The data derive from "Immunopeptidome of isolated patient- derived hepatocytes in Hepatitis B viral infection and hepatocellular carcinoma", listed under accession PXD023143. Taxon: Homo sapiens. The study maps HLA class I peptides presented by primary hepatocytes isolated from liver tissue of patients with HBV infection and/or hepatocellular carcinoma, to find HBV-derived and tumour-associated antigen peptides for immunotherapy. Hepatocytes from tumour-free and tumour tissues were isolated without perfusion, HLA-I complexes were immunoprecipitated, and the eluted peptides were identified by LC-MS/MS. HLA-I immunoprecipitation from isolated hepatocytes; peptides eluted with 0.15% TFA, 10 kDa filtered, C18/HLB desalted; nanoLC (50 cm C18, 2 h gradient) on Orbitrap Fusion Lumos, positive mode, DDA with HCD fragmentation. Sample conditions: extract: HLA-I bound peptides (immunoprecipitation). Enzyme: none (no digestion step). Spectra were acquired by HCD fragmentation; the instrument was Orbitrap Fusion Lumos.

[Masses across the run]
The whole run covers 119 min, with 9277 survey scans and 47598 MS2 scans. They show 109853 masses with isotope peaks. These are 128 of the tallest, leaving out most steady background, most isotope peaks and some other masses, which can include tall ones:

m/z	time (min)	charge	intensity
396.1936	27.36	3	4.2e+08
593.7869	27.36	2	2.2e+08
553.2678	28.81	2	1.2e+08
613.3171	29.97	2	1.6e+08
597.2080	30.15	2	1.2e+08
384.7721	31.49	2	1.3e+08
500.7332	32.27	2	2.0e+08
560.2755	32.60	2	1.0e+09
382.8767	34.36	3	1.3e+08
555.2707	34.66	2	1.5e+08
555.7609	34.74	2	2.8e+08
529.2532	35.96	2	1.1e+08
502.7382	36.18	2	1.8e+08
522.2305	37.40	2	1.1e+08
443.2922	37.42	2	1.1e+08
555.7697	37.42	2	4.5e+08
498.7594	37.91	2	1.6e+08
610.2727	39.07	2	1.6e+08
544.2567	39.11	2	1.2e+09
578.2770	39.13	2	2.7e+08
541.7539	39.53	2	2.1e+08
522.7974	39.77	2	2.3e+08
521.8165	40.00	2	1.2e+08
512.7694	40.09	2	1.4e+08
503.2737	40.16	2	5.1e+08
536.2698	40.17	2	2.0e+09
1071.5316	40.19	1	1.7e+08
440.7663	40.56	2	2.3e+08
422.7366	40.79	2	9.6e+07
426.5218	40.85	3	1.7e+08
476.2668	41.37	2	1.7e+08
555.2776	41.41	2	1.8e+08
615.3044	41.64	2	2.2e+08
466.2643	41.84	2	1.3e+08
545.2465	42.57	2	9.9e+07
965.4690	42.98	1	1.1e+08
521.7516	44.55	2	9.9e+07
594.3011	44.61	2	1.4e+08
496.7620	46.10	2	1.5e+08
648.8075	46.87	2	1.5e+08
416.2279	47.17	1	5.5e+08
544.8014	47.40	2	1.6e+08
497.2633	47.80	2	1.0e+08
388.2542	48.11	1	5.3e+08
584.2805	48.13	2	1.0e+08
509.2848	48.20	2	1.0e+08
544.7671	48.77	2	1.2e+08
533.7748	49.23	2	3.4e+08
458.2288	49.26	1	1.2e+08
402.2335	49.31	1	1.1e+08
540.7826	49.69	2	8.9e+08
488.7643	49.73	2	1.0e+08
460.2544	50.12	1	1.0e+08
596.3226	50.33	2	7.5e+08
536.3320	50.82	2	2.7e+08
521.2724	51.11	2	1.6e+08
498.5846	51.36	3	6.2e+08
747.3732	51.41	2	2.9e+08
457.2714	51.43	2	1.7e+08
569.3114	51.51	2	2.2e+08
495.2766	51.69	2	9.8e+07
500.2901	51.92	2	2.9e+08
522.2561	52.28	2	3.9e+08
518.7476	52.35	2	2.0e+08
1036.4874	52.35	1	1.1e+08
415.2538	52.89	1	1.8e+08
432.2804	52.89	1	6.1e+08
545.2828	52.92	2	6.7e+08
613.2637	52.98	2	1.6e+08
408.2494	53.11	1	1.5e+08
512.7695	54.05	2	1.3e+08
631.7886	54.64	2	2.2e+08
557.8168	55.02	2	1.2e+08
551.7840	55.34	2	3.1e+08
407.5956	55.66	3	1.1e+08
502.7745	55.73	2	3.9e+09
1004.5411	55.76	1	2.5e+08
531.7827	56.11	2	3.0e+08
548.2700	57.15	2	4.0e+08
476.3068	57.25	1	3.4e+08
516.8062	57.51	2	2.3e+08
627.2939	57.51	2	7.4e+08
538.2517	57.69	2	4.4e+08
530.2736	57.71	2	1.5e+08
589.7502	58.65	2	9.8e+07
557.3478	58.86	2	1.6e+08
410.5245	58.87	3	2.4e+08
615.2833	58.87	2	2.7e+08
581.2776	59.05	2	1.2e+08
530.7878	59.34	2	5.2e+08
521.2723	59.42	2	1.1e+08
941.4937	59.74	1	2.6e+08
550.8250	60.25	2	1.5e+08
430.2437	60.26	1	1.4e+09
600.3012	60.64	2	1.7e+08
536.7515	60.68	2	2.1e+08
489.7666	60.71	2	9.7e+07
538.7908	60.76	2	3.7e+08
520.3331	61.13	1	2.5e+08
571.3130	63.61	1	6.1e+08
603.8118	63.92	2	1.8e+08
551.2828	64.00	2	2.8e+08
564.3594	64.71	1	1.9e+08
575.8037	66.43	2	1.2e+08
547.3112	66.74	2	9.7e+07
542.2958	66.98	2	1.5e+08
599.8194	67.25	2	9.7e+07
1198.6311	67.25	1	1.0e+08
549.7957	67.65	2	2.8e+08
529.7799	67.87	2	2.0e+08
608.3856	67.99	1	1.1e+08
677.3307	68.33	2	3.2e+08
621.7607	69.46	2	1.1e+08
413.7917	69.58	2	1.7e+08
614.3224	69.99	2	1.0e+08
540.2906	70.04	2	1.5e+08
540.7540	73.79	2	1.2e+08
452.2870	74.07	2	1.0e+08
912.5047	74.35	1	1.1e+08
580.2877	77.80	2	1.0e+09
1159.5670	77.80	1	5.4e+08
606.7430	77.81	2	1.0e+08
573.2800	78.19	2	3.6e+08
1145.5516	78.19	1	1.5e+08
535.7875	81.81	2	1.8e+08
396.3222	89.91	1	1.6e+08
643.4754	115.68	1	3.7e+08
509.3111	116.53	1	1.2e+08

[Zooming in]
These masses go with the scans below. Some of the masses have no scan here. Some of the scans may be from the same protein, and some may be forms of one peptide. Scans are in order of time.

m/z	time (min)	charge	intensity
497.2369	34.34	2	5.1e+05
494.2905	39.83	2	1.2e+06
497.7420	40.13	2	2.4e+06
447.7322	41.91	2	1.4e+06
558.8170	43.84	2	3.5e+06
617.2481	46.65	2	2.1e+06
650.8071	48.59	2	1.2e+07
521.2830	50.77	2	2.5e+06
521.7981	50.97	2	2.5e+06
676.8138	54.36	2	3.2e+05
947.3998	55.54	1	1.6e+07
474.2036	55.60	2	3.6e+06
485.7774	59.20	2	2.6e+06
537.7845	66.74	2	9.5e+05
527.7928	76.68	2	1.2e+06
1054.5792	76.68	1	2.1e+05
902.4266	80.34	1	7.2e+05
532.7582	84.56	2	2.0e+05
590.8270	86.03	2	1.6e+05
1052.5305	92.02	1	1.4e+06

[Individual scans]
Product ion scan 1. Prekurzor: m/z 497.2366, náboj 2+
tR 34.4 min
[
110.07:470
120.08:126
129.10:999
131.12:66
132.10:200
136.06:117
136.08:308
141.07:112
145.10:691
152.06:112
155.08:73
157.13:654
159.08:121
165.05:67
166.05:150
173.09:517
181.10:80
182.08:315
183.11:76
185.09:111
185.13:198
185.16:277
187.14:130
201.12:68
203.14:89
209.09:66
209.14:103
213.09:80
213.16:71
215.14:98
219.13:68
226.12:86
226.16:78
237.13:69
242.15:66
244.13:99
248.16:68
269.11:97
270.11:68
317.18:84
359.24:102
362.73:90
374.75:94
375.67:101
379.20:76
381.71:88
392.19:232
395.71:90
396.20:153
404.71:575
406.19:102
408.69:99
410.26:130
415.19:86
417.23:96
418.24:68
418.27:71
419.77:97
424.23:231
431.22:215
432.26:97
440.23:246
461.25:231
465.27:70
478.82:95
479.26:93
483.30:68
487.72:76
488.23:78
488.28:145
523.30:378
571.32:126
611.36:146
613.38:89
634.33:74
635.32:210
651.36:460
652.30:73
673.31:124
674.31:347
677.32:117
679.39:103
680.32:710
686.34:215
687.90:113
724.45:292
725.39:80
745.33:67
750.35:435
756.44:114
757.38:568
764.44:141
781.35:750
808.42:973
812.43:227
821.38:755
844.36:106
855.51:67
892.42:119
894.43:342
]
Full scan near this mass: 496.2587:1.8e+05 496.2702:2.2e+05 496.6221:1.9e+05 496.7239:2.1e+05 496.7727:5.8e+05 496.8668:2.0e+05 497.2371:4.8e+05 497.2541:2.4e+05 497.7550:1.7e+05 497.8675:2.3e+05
Ions assigned: y1 (132.10); y3 (359.24); y4 (488.28); y5 (635.32); y6 (750.35); y6²⁺ (375.67); y7 (821.38); y8 (892.42); b2 (173.09); b3 (244.13); y5-CH4SO (571.32); y6-CH4SO (686.34); y7-CH4SO (757.38); b2-H2O (155.08); b3-H2O (226.12); b8-H2O (844.36); a2 (145.10); precursor-H2O²⁺ (488.23)
Suggested sequence: TAADM[Oxidation]EARL (0.99)
Protein: Calpain-5 (CAPN5, O15484)

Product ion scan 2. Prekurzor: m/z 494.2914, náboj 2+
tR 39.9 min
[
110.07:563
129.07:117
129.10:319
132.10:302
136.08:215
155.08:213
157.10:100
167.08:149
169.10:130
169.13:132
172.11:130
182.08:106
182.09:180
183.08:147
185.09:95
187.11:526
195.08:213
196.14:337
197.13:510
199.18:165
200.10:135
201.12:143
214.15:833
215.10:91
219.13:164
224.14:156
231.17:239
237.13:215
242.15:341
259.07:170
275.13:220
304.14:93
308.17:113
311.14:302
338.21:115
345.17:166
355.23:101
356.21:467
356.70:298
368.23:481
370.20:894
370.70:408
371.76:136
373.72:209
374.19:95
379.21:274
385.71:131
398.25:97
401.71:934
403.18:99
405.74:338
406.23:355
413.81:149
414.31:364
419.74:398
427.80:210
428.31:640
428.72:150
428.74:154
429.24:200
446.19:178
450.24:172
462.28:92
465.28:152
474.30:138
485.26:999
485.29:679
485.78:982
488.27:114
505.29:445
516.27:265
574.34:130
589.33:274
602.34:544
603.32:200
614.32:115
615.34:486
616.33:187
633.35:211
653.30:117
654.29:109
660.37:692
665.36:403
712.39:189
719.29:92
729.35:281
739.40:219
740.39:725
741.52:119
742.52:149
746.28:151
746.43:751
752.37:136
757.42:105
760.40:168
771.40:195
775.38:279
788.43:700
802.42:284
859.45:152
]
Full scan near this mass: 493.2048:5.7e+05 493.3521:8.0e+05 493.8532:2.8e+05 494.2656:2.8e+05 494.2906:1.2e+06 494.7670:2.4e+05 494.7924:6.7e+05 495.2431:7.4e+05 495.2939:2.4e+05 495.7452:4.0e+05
Ions assigned: y1 (132.10); y2 (231.17); y3 (368.23); y4 (505.29); y5 (633.35); y6 (746.43); y6²⁺ (373.72); b2 (242.15); b3 (355.23); b6 (757.42); b6²⁺ (379.21); b7²⁺ (428.74); b2-H2O (224.14); b3-NH3 (338.21); b4-H2O (465.28); b5-H2O (602.34); b5-NH3 (603.32); b6-H2O (739.40); b6-NH3 (740.39); b6-H2O²⁺ (370.20); b7-H2O²⁺ (419.74); a2 (214.15); precursor-H2O²⁺ (485.29); precursor-NH3²⁺ (485.78); HHV internal (374.19); QHH internal (403.18); LQHH internal (516.27); imm H (110.07)
Suggested sequence: QILQHHVL (0.99)
Protein: Stonin-2 (STON2, Q8WXE9)

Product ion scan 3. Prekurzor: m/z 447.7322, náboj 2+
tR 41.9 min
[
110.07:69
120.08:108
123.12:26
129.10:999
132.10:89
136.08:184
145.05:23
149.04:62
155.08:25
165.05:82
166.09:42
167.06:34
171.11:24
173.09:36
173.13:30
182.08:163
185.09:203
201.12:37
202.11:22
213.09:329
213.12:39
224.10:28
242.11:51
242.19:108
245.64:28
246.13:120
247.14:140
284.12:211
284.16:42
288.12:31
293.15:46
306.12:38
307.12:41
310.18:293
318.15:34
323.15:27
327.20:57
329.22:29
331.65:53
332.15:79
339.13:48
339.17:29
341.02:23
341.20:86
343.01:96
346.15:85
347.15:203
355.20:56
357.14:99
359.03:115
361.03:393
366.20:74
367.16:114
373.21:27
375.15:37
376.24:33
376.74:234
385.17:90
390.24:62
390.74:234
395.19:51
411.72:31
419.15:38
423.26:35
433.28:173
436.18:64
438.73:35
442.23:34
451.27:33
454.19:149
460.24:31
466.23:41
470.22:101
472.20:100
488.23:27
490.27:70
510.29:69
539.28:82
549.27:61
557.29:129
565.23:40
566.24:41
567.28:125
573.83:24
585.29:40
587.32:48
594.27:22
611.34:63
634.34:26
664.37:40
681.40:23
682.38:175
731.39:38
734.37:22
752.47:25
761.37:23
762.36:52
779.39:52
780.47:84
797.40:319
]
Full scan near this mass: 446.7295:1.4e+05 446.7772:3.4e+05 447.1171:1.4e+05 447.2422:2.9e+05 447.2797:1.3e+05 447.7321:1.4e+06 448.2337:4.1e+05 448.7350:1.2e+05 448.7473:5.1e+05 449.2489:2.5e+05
Ions assigned: y1 (182.08); y2 (310.18); y3 (423.26); y4 (510.29); y5 (611.34); y6 (682.38); y7 (797.40); b2 (213.09); b3 (284.12); b4 (385.17); b5 (472.20); b6 (585.29); y2-NH3 (293.15); y4-NH3²⁺ (247.14); y6-H2O (664.37); y7-H2O (779.39); b4-H2O (367.16); b5-H2O (454.19); b6-H2O (567.28); a2 (185.09); a6 (557.29); precursor-H2O²⁺ (438.73); DAT internal (288.12); SLK internal (329.22); ATSL internal (373.21); DATS internal (375.15); imm Y (136.08)
Suggested sequence: PDATSLKY (0.99)
Protein: Chromodomain-helicase-DNA-binding protein 1-like (CHD1L, Q86WJ1)

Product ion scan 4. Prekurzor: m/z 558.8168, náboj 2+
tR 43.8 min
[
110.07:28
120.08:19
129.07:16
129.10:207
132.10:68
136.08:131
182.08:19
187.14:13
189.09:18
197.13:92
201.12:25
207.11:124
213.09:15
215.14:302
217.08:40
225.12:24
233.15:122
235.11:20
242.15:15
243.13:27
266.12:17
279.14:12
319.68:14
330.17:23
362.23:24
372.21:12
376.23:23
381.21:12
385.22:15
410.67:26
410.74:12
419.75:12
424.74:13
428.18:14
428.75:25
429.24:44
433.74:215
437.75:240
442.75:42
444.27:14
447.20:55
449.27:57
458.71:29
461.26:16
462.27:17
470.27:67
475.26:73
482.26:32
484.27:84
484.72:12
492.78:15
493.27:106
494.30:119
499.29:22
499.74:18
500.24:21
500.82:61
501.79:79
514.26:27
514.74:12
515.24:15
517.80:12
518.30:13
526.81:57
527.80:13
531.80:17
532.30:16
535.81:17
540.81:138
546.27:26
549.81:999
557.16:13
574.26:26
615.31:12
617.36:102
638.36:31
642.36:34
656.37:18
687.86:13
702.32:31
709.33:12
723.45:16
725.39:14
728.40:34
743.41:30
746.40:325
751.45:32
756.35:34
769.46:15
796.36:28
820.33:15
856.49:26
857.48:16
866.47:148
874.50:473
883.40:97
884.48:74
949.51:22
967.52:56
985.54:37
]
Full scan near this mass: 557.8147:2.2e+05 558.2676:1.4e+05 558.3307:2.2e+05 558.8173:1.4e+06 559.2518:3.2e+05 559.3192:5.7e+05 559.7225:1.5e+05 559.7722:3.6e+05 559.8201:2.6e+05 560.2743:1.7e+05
Ions assigned: y1 (132.10); y2 (233.15); y4 (461.26); y5 (617.36); y6 (746.40); y7 (874.50); y7²⁺ (437.75); y8²⁺ (494.30); b2 (243.13); b5 (656.37); b6 (769.46); b7 (884.48); b7²⁺ (442.75); b8 (985.54); b8²⁺ (493.27); y3-H2O (330.17); y6-H2O (728.40); y7-H2O (856.49); y7-H2O²⁺ (428.75); y7-NH3²⁺ (429.24); b2-H2O (225.12); b4-H2O (482.26); b5-H2O (638.36); b5-H2O²⁺ (319.68); b6-H2O (751.45); b6-H2O²⁺ (376.23); b7-H2O (866.47); b7-H2O²⁺ (433.74); b8-H2O (967.52); b8-H2O²⁺ (484.27); a2 (215.14); precursor-H2O²⁺ (549.81); DT-CO internal (189.09); DT internal (217.08); RID internal (385.22); ERID internal (514.26)
Suggested sequence: EIKERIDTL (0.99)
Protein: InaD-like protein (PATJ, Q8NI35)
Further peaks fit a co-eluting peptide: AYSSYVHQY, 2+, precursor 559.25. Ions: y1 (182.08); b2 (235.11); y3 (447.20); y4 (546.27); y5 (709.33); y6 (796.36); y7 (883.40)

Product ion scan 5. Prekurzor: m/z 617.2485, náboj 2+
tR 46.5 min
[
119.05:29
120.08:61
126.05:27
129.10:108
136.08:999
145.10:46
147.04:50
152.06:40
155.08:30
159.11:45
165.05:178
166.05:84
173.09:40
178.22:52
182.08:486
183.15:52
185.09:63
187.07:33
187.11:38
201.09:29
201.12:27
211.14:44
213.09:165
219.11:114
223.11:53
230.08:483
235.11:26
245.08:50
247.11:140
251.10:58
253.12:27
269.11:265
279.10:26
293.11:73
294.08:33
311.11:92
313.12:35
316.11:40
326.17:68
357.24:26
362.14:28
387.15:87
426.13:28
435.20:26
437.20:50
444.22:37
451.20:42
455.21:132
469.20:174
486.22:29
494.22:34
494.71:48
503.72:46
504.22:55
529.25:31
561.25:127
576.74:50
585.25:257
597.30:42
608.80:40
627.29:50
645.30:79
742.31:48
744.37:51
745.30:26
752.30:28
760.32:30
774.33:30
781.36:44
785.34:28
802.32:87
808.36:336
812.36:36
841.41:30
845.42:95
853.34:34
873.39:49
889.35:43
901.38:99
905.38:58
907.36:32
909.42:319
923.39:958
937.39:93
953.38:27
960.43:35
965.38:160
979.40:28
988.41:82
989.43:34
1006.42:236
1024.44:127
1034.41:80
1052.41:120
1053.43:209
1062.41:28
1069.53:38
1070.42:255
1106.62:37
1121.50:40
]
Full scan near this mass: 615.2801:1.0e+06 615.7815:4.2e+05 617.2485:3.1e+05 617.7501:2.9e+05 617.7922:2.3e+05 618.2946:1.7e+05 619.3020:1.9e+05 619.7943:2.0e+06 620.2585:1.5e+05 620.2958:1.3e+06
Ions assigned: y1 (182.08); y2 (269.11); y5 (645.30); y6 (808.36); y7 (923.39); y8 (1070.42); b2 (311.11); b3 (426.13); b5 (745.30); b6 (802.32); b7 (965.38); b8 (1052.41); y2-H2O (251.10); y5-H2O (627.29); y7-H2O (905.38); y8-CH4SO (1006.42); b2-CH4SO (247.11); b3-CH4SO (362.14); b7-CH4SO (901.38); b8-CH4SO (988.41); b8-H2O (1034.41); a6 (774.33); a7 (937.39); precursor-CH4SO²⁺ (585.25); DY internal (279.10); DYR internal (435.20); imm Y (136.08)
Suggested sequence: YM[Oxidation]DYRGYSY (0.99)
Protein: Chromodomain-helicase-DNA-binding protein 1-like (CHD1L, Q86WJ1)

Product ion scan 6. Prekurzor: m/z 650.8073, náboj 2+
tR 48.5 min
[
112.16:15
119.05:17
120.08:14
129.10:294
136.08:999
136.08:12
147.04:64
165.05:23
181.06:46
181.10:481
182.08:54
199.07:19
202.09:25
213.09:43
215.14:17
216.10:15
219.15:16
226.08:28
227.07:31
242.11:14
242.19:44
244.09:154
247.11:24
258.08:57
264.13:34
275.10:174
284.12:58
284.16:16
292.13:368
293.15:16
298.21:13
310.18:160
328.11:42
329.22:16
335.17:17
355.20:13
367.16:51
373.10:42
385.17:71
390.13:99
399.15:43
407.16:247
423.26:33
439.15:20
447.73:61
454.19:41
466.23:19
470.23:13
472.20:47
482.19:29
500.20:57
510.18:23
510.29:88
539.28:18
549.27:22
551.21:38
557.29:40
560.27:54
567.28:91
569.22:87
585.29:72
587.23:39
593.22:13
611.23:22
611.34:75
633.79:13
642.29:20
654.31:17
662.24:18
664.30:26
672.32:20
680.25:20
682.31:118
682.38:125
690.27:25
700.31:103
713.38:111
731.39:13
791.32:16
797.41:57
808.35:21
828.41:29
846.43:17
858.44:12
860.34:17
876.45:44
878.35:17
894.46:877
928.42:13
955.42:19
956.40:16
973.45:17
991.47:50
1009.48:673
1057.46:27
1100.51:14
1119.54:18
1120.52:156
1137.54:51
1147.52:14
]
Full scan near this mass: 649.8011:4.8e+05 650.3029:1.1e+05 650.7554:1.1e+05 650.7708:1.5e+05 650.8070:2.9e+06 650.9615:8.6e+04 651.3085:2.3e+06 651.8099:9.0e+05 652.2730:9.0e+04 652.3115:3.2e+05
Against scan 3, this peptide measures about 406.15 Da heavier. Shared peaks include that scan's y1, y2, y3, y4, y5, y6 and y7. Moved by the same mass: that scan's b3 to 690.27 (b6 here), b4 to 791.32 (b7 here), b5 to 878.35 (b8 here).
Ions assigned: y1 (182.08); y2 (310.18); y3 (423.26); y4 (510.29); y5 (611.34); y6 (682.38); y7 (797.41); y8 (894.46); y8²⁺ (447.73); y9 (1009.48); y10 (1137.54); b2 (292.13); b3 (407.16); b6 (690.27); b7 (791.32); b8 (878.35); b10 (1119.54); b10²⁺ (560.27); y2-NH3 (293.15); y8-H2O (876.45); y9-H2O (991.47); y10-NH3 (1120.52); b2-NH3 (275.10); b3-NH3 (390.13); b8-H2O (860.34); a2 (264.13); precursor-NH3²⁺ (642.29); DP internal (213.09); QD-CO internal (216.10); LK internal (242.19); QD internal (244.09); PDA internal (284.12); DPD internal (328.11); SLK internal (329.22); PDAT internal (385.17); DPDA internal (399.15); PDATS internal (472.20); PDATSL internal (585.29); imm Y (136.08)
Suggested sequence: YQDPDATSLKY (0.99)
Protein: Chromodomain-helicase-DNA-binding protein 1-like (CHD1L, Q86WJ1)

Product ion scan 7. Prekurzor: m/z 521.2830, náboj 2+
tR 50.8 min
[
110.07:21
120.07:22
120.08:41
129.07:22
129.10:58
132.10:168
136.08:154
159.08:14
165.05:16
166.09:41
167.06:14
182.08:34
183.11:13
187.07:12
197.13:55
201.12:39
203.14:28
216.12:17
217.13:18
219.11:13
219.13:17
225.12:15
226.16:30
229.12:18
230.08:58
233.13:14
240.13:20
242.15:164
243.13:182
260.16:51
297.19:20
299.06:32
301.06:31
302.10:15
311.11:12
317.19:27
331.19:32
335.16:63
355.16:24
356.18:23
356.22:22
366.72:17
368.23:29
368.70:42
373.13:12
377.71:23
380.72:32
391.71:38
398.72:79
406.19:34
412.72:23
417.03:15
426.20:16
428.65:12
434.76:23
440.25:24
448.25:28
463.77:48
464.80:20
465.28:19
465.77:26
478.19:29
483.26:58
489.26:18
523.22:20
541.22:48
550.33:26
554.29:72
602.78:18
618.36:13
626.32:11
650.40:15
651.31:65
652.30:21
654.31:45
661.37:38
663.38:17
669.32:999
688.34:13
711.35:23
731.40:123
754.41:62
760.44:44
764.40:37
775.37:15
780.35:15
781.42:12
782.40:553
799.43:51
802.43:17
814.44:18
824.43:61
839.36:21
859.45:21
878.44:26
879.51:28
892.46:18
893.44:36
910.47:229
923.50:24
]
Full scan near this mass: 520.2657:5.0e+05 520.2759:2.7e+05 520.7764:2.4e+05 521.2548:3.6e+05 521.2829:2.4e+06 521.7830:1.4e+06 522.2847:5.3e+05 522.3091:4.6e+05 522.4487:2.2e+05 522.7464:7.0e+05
Ions assigned: y1 (132.10); y2 (260.16); b2 (226.16); b3 (297.19); b4 (368.23); b5 (483.26); b6 (554.29); b7 (669.32); b7²⁺ (335.16); b8 (782.40); b8²⁺ (391.71); b9 (910.47); y2-H2O (242.15); y2-NH3 (243.13); y3-NH3 (356.22); b5-H2O²⁺ (233.13); b7-H2O (651.31); b8-H2O (764.40); b9-H2O (892.46); b9-NH3 (893.44); a8 (754.41); AD-CO internal (159.08); AD internal (187.07); DL-CO internal (201.12); DL internal (229.12); PAA internal (240.13); DAD internal (302.10); PAAD internal (355.16); ADAD internal (373.13); PAADA internal (426.20); PAADAD internal (541.22)
Suggested sequence: KPAADADLQL (0.99)
Protein: Chromodomain-helicase-DNA-binding protein 1-like (CHD1L, Q86WJ1)

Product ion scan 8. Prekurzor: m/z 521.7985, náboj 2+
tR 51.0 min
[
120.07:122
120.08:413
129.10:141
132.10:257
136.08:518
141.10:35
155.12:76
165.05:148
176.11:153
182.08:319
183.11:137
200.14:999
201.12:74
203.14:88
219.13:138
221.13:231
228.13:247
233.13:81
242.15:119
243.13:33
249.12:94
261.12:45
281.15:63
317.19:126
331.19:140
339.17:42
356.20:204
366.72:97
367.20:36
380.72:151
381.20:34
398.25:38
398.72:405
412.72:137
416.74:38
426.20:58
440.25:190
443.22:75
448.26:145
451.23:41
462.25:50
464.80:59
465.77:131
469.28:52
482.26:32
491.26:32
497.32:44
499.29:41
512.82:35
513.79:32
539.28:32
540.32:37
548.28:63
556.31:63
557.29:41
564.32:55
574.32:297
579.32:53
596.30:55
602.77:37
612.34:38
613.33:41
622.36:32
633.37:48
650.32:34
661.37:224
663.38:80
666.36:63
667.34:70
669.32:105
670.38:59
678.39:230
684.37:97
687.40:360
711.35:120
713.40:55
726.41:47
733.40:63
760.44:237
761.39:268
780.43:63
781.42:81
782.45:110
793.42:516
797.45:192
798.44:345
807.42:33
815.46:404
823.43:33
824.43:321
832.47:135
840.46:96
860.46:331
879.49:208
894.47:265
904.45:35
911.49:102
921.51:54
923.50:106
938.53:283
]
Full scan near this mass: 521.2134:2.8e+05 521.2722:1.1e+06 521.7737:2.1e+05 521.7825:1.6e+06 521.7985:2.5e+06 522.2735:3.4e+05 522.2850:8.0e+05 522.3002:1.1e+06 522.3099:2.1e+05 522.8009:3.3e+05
Ions assigned: y1 (132.10); y2 (203.14); y5 (574.32); y6 (687.40); y7 (815.46); b2 (228.13); b3 (356.20); b4 (469.28); b6 (726.41); b7 (840.46); b8 (911.49); y5-H2O (556.31); y5-NH3 (557.29); y6-NH3 (670.38); y7-H2O (797.45); y7-NH3 (798.44); b3-NH3 (339.17); b7-NH3 (823.43); b8-NH3 (894.47); a2 (200.14); KENA internal (443.22); QIKE internal (499.29)
Suggested sequence: NLQIKENAL (0.99)
Protein: Intermembrane lipid transfer protein VPS13C (VPS13C, Q709C8) (or a close relative)
Further peaks fit a co-eluting peptide: FTDVRAAVY, 2+, precursor 521.27. Ions: y1 (182.08); b2 (249.12); y2 (281.15); y5 (579.32); y6 (678.39); y7 (793.42); b8 (860.46)

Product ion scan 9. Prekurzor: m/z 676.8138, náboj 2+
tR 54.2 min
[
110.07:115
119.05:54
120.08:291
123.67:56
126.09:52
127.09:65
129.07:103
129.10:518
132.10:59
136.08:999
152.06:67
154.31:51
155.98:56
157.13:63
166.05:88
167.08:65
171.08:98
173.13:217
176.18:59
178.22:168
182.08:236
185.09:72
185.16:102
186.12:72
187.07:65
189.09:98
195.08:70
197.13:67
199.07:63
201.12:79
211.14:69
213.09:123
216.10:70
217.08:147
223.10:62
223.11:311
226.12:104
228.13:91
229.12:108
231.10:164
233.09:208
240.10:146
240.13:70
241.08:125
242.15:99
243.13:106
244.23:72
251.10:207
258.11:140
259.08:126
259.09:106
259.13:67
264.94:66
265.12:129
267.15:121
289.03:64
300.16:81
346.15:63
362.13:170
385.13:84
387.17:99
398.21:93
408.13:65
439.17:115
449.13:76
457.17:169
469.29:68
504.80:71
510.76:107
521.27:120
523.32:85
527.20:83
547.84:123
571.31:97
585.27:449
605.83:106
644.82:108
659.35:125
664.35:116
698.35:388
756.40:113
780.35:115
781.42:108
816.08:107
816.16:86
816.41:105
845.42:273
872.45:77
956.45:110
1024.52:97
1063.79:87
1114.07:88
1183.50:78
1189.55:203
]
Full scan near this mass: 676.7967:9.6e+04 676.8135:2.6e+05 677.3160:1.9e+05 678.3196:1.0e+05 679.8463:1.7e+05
Ions assigned: y1 (182.08); y3 (457.17); y4 (585.27); y5 (698.35); y6 (845.42); y9 (1189.55); b2 (251.10); b8 (1024.52); y2-CH4SO (265.12); y3-H2O (439.17); y4-CH4SO (521.27); y6-CH4SO (781.42); y7-NH3 (956.45); b2-H2O (233.09); b3-H2O (362.13); a2 (223.11); precursor-CH4SO²⁺ (644.82); imm F (120.08); imm Y (136.08)
Suggested sequence: YSEQFLKQM[Oxidation]Y (0.99)
Protein: Intermembrane lipid transfer protein VPS13C (VPS13C, Q709C8)

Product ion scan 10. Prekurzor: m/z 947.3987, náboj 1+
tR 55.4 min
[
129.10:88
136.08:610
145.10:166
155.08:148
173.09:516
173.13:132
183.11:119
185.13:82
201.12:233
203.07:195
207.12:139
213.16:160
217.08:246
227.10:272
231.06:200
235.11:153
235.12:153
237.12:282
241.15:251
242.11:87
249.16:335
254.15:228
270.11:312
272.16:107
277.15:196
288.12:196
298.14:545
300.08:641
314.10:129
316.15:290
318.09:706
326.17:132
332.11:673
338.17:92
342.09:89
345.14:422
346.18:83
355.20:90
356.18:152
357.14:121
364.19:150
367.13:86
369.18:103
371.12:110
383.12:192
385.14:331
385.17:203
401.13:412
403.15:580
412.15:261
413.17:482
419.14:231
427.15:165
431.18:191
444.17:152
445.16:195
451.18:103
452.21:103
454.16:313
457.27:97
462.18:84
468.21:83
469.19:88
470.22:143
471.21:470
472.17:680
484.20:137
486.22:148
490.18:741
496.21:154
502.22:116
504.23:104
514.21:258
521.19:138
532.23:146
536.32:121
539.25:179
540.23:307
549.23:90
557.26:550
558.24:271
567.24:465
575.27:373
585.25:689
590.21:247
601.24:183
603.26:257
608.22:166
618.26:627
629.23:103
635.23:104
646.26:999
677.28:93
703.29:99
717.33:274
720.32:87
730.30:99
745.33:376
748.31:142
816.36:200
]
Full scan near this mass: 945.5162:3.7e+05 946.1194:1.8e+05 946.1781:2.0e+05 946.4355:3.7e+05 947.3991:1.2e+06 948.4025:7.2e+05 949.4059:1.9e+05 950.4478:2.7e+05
Ions assigned: y2 (345.14); b2 (173.09); b3 (288.12); b4 (403.15); b5 (490.18); b6 (603.26); b4-H2O (385.14); b5-H2O (472.17); b6-H2O (585.25); b7-H2O (748.31); a2 (145.10); a5 (462.18); a6 (575.27); DSL-H2O internal (298.14); DDS-H2O internal (300.08); TDD-H2O internal (314.10); DSL internal (316.15); DDS internal (318.09); TDD internal (332.11); SLY-H2O internal (346.18); SLY internal (364.19); TDDS internal (419.14); DDSL internal (431.18); imm Y (136.08)
Suggested sequence: ATDDSLYY (0.95)
Protein: Calpain-5 (CAPN5, O15484)

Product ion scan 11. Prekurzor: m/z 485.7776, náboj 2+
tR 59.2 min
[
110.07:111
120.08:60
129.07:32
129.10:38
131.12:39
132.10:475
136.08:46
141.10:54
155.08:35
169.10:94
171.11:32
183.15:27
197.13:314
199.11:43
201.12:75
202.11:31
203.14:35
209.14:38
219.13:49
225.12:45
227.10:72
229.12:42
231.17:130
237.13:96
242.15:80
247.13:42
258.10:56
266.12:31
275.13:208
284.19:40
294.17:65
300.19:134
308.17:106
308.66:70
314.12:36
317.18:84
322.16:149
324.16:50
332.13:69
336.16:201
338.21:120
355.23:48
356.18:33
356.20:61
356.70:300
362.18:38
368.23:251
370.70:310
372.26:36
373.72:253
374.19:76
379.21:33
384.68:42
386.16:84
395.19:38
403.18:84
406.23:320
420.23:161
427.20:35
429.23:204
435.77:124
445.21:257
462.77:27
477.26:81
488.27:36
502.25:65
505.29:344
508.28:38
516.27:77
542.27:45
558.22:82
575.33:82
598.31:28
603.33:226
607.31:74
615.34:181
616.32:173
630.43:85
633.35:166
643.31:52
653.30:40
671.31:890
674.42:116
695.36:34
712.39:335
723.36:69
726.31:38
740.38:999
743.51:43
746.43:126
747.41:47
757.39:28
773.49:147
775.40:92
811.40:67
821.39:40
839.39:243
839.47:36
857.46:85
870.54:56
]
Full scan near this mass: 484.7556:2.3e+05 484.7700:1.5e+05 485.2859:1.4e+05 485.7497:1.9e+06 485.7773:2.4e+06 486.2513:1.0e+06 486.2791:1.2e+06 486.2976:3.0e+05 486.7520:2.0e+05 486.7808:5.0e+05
Relative to scan 2, the neutral mass is about 17.03 Da lighter. The peaks in common include scan 2's y1, y2, y3, y4, y5, y6 and y6²⁺. Shifted by that mass, divided by the ion's charge: scan 2's b2 to 225.12, b3 to 338.21, b6 to 740.38, b6²⁺ to 370.70, b7²⁺ to 420.23.
Ions assigned: y1 (132.10); y2 (231.17); y3 (368.23); y4 (505.29); y5 (633.35); y5²⁺ (317.18); y6 (746.43); y6²⁺ (373.72); b2 (225.12); b3 (338.21); b5 (603.33); b6 (740.38); b6²⁺ (370.70); b7²⁺ (420.23); y5-NH3 (616.32); y5-NH3²⁺ (308.66); b6-NH3 (723.36); b6-NH3²⁺ (362.18); a2 (197.13); a5 (575.33); a6 (712.39); precursor-NH3²⁺ (477.26); ILQ internal (355.23); HHV internal (374.19); LQH internal (379.21); QHH internal (403.18); QHHV internal (502.25); LQHH internal (516.27); imm H (110.07)
Suggested sequence: [Gln->pyro-Glu]-QILQHHVL (0.99)
Protein: Stonin-2 (STON2, Q8WXE9)
Further peaks fit a co-eluting peptide: LPSM[Oxidation]PEPAL, 2+, precursor 485.75. Ions: y2 (203.14); y3 (300.19); y4 (429.23); b4 (445.21); b5 (542.27); b6 (671.31)

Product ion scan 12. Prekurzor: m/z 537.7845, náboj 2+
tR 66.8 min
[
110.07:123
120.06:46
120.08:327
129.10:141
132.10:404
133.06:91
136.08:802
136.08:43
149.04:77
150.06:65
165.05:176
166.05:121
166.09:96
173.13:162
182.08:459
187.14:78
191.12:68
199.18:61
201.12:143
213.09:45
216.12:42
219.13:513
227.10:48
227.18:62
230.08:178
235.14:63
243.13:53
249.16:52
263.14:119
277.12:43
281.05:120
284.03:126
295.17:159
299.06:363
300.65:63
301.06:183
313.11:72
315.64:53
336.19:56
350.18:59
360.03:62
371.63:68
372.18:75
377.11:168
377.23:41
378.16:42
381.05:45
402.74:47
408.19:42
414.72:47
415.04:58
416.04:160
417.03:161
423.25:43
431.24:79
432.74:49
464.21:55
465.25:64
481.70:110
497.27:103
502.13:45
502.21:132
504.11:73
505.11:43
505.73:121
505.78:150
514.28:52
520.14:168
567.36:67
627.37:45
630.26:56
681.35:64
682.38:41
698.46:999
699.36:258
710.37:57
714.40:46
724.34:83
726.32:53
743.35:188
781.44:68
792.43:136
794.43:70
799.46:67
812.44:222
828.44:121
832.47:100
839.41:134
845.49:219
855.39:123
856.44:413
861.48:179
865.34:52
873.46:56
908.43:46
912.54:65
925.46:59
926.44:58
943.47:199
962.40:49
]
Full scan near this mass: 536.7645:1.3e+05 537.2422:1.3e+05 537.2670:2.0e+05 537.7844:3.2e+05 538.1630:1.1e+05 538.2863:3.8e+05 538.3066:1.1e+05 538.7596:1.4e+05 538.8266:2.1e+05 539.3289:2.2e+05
Ions assigned: y1 (132.10); y2 (219.13); y6 (698.46); y7 (845.49); y7²⁺ (423.25); b2 (230.08); b3 (377.11); b5 (630.26); b5²⁺ (315.64); b6 (743.35); b6²⁺ (372.18); b7 (856.44); b8 (943.47); y2-H2O (201.12); b3-CH4SO (313.11); b6-NH3 (726.32); b7-CH4SO (792.43); b7-NH3 (839.41); b8-H2O (925.46); b8-NH3 (926.44); a7 (828.44); precursor-CH4SO²⁺ (505.78); PRILS internal (567.36)
Suggested sequence: DNM[Oxidation]PRILSL (0.99)
Protein: WD repeat-containing protein 91 (WDR91, A4D1P6)

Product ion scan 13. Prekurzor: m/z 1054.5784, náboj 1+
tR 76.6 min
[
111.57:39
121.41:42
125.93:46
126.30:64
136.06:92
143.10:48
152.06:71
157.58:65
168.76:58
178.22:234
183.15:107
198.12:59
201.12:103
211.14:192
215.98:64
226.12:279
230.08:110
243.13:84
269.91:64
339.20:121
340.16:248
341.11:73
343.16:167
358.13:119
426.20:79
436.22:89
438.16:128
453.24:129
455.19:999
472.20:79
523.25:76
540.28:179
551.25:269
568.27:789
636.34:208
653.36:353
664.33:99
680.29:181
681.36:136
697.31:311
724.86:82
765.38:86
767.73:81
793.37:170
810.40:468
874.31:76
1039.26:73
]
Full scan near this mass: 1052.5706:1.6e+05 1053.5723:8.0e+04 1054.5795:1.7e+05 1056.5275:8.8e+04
Ions assigned: b2 (211.14); b3 (339.20); b4 (453.24); b5 (568.27); b6 (681.36); b7 (810.40); b4-NH3 (436.22); b5-NH3 (551.25); b6-NH3 (664.33); b7-NH3 (793.37); a2 (183.15); a5 (540.28); a6 (653.36); PQN internal (340.16); NDI internal (343.16); QND internal (358.13); PQND internal (455.19); NDIE internal (472.20); PQNDIE internal (697.31)
Suggested sequence: LPQNDIEIL (0.95)
Protein: Intermembrane lipid transfer protein VPS13C (VPS13C, Q709C8)

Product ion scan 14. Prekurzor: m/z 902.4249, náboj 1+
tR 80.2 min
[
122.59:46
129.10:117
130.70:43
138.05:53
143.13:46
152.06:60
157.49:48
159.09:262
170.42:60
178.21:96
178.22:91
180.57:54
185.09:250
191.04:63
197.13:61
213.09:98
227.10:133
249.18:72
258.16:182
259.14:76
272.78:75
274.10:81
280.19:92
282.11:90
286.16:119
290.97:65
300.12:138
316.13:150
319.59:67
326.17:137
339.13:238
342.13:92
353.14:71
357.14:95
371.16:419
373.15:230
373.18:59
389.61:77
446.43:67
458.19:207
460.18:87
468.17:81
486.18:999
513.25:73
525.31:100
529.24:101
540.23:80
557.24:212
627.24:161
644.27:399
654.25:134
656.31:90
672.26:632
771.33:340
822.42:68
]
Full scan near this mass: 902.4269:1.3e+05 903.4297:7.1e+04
Ions assigned: b2 (213.09); b3 (300.12); b4 (357.14); b5 (486.18); b6 (672.26); b7 (771.33); b4-H2O (339.13); b5-H2O (468.17); b6-H2O (654.25); a2 (185.09); a5 (458.19); a6 (644.27); WV-CO internal (258.16); SGE internal (274.10); WV internal (286.16); EW internal (316.13); PSGE internal (371.16); GEW internal (373.15); SGEW internal (460.18); PSGEW internal (557.24); PSGEWV internal (656.31); imm W (159.09)
Suggested sequence: DPSGEWVL (0.70); alternatively SPDGEWLV (0.20)
The evidence is split between these peptides.
Protein: Furin (FURIN, P09958), if the peptide is right

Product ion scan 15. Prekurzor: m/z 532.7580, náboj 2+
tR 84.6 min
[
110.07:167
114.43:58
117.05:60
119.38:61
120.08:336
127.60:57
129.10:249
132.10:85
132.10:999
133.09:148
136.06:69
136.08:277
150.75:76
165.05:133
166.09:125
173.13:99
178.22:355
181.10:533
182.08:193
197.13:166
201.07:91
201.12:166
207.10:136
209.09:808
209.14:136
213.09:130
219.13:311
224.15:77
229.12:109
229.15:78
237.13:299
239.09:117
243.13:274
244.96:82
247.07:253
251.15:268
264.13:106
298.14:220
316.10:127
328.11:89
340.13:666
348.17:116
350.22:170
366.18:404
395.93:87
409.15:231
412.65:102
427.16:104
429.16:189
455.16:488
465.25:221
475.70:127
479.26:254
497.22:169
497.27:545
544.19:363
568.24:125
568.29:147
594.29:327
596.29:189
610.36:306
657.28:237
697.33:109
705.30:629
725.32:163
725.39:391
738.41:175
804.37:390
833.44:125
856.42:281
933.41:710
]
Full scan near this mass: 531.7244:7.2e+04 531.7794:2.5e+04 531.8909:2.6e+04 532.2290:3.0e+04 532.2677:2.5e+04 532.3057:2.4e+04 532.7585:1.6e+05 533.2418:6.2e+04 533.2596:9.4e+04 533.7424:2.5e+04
Ions assigned: y1 (132.10); y4 (497.27); y5 (610.36); y6 (725.39); y7 (856.42); b2 (209.09); b3 (340.13); b4 (455.16); b5 (568.24); b6 (705.30); b7 (804.37); b8 (933.41); y2-H2O (243.13); y4-H2O (479.26); a2 (181.10); a4 (427.16); DI-CO internal (201.12); HV-CO internal (209.14); DI internal (229.12); HV internal (237.13); MD internal (247.07); IH internal (251.15); IHV internal (350.22); DIH internal (366.18); DIHV internal (465.25); MDIH internal (497.22); imm H (110.07)
Suggested sequence: [Gln->pyro-Glu]-QPMDIHVEL (0.99)
Protein: Intermembrane lipid transfer protein VPS13C (VPS13C, Q709C8)

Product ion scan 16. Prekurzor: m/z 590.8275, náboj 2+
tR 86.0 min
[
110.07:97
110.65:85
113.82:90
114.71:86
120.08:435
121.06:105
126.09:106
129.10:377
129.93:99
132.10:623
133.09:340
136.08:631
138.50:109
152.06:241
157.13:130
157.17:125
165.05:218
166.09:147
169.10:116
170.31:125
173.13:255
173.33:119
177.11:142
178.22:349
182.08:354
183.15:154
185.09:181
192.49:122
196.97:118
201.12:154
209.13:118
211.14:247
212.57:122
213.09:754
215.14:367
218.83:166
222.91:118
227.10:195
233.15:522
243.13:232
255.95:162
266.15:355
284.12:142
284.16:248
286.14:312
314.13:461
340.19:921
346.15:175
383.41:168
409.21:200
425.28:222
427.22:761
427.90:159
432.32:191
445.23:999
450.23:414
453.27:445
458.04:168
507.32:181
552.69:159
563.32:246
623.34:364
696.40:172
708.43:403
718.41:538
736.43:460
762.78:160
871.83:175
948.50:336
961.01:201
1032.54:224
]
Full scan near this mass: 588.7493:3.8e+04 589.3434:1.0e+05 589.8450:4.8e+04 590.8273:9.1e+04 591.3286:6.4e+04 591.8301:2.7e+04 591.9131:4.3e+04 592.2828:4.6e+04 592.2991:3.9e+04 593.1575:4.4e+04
Ions assigned: y1 (132.10); y2 (233.15); y4 (445.23); b2 (211.14); b3 (340.19); b4 (453.27); b7 (736.43); b9 (948.50); y2-H2O (215.14); y4-H2O (427.22); b7-H2O (718.41); a2 (183.15); a4 (425.28); a7 (708.43); PSV-H2O internal (266.15); PSV internal (284.16); PDT internal (314.13); PELPSV internal (623.34)
Suggested sequence: LPELPSVPDTL (0.99)
Protein: IST1 homolog (IST1, P53990)

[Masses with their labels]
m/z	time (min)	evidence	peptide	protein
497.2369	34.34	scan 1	TAADM[Oxidation]EARL	CAPN5
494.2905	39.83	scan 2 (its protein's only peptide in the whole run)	QILQHHVL	STON2 (rests on one peptide)
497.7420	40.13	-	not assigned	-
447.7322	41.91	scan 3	PDATSLKY	CHD1L
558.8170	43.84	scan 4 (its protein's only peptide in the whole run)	EIKERIDTL	PATJ (rests on one peptide)
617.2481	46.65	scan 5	YM[Oxidation]DYRGYSY	CHD1L
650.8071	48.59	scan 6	YQDPDATSLKY	CHD1L
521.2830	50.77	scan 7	KPAADADLQL	CHD1L
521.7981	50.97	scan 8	NLQIKENAL	VPS13C (or a close relative)
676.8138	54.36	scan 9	YSEQFLKQM[Oxidation]Y	VPS13C
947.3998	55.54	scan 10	ATDDSLYY	CAPN5
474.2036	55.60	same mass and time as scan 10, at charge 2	ATDDSLYY	CAPN5
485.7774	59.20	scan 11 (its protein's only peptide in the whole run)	[Gln->pyro-Glu]-QILQHHVL	STON2 (rests on one peptide)
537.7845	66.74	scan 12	DNM[Oxidation]PRILSL	WDR91
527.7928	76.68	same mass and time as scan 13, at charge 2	LPQNDIEIL	VPS13C
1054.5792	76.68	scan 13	LPQNDIEIL	VPS13C
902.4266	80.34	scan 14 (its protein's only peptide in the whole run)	DPSGEWVL (uncertain)	FURIN, if the peptide is right (rests on one peptide)
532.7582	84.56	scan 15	[Gln->pyro-Glu]-QPMDIHVEL	VPS13C
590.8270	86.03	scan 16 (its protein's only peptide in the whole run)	LPELPSVPDTL	IST1 (rests on one peptide)
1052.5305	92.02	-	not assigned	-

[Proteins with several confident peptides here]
- Scans 1 and 10: 2 peptides of Calpain-5 (CAPN5, O15484). These scans cover residues 34-41 and 236-244 of its 640 residues.
- Scans 3, 5, 6 and 7: 4 peptides of Chromodomain-helicase-DNA-binding protein 1-like (CHD1L, Q86WJ1). These scans cover residues 382-390, 505-514 and 709-719 of its 897 residues.
- Scans 8, 9, 13 and 15: 4 peptides of Intermembrane lipid transfer protein VPS13C (VPS13C, Q709C8). These scans cover residues 40-48, 782-790, 1825-1833 and 3405-3414 of its 3753 residues. 1 of the peptides could also come from a close relative.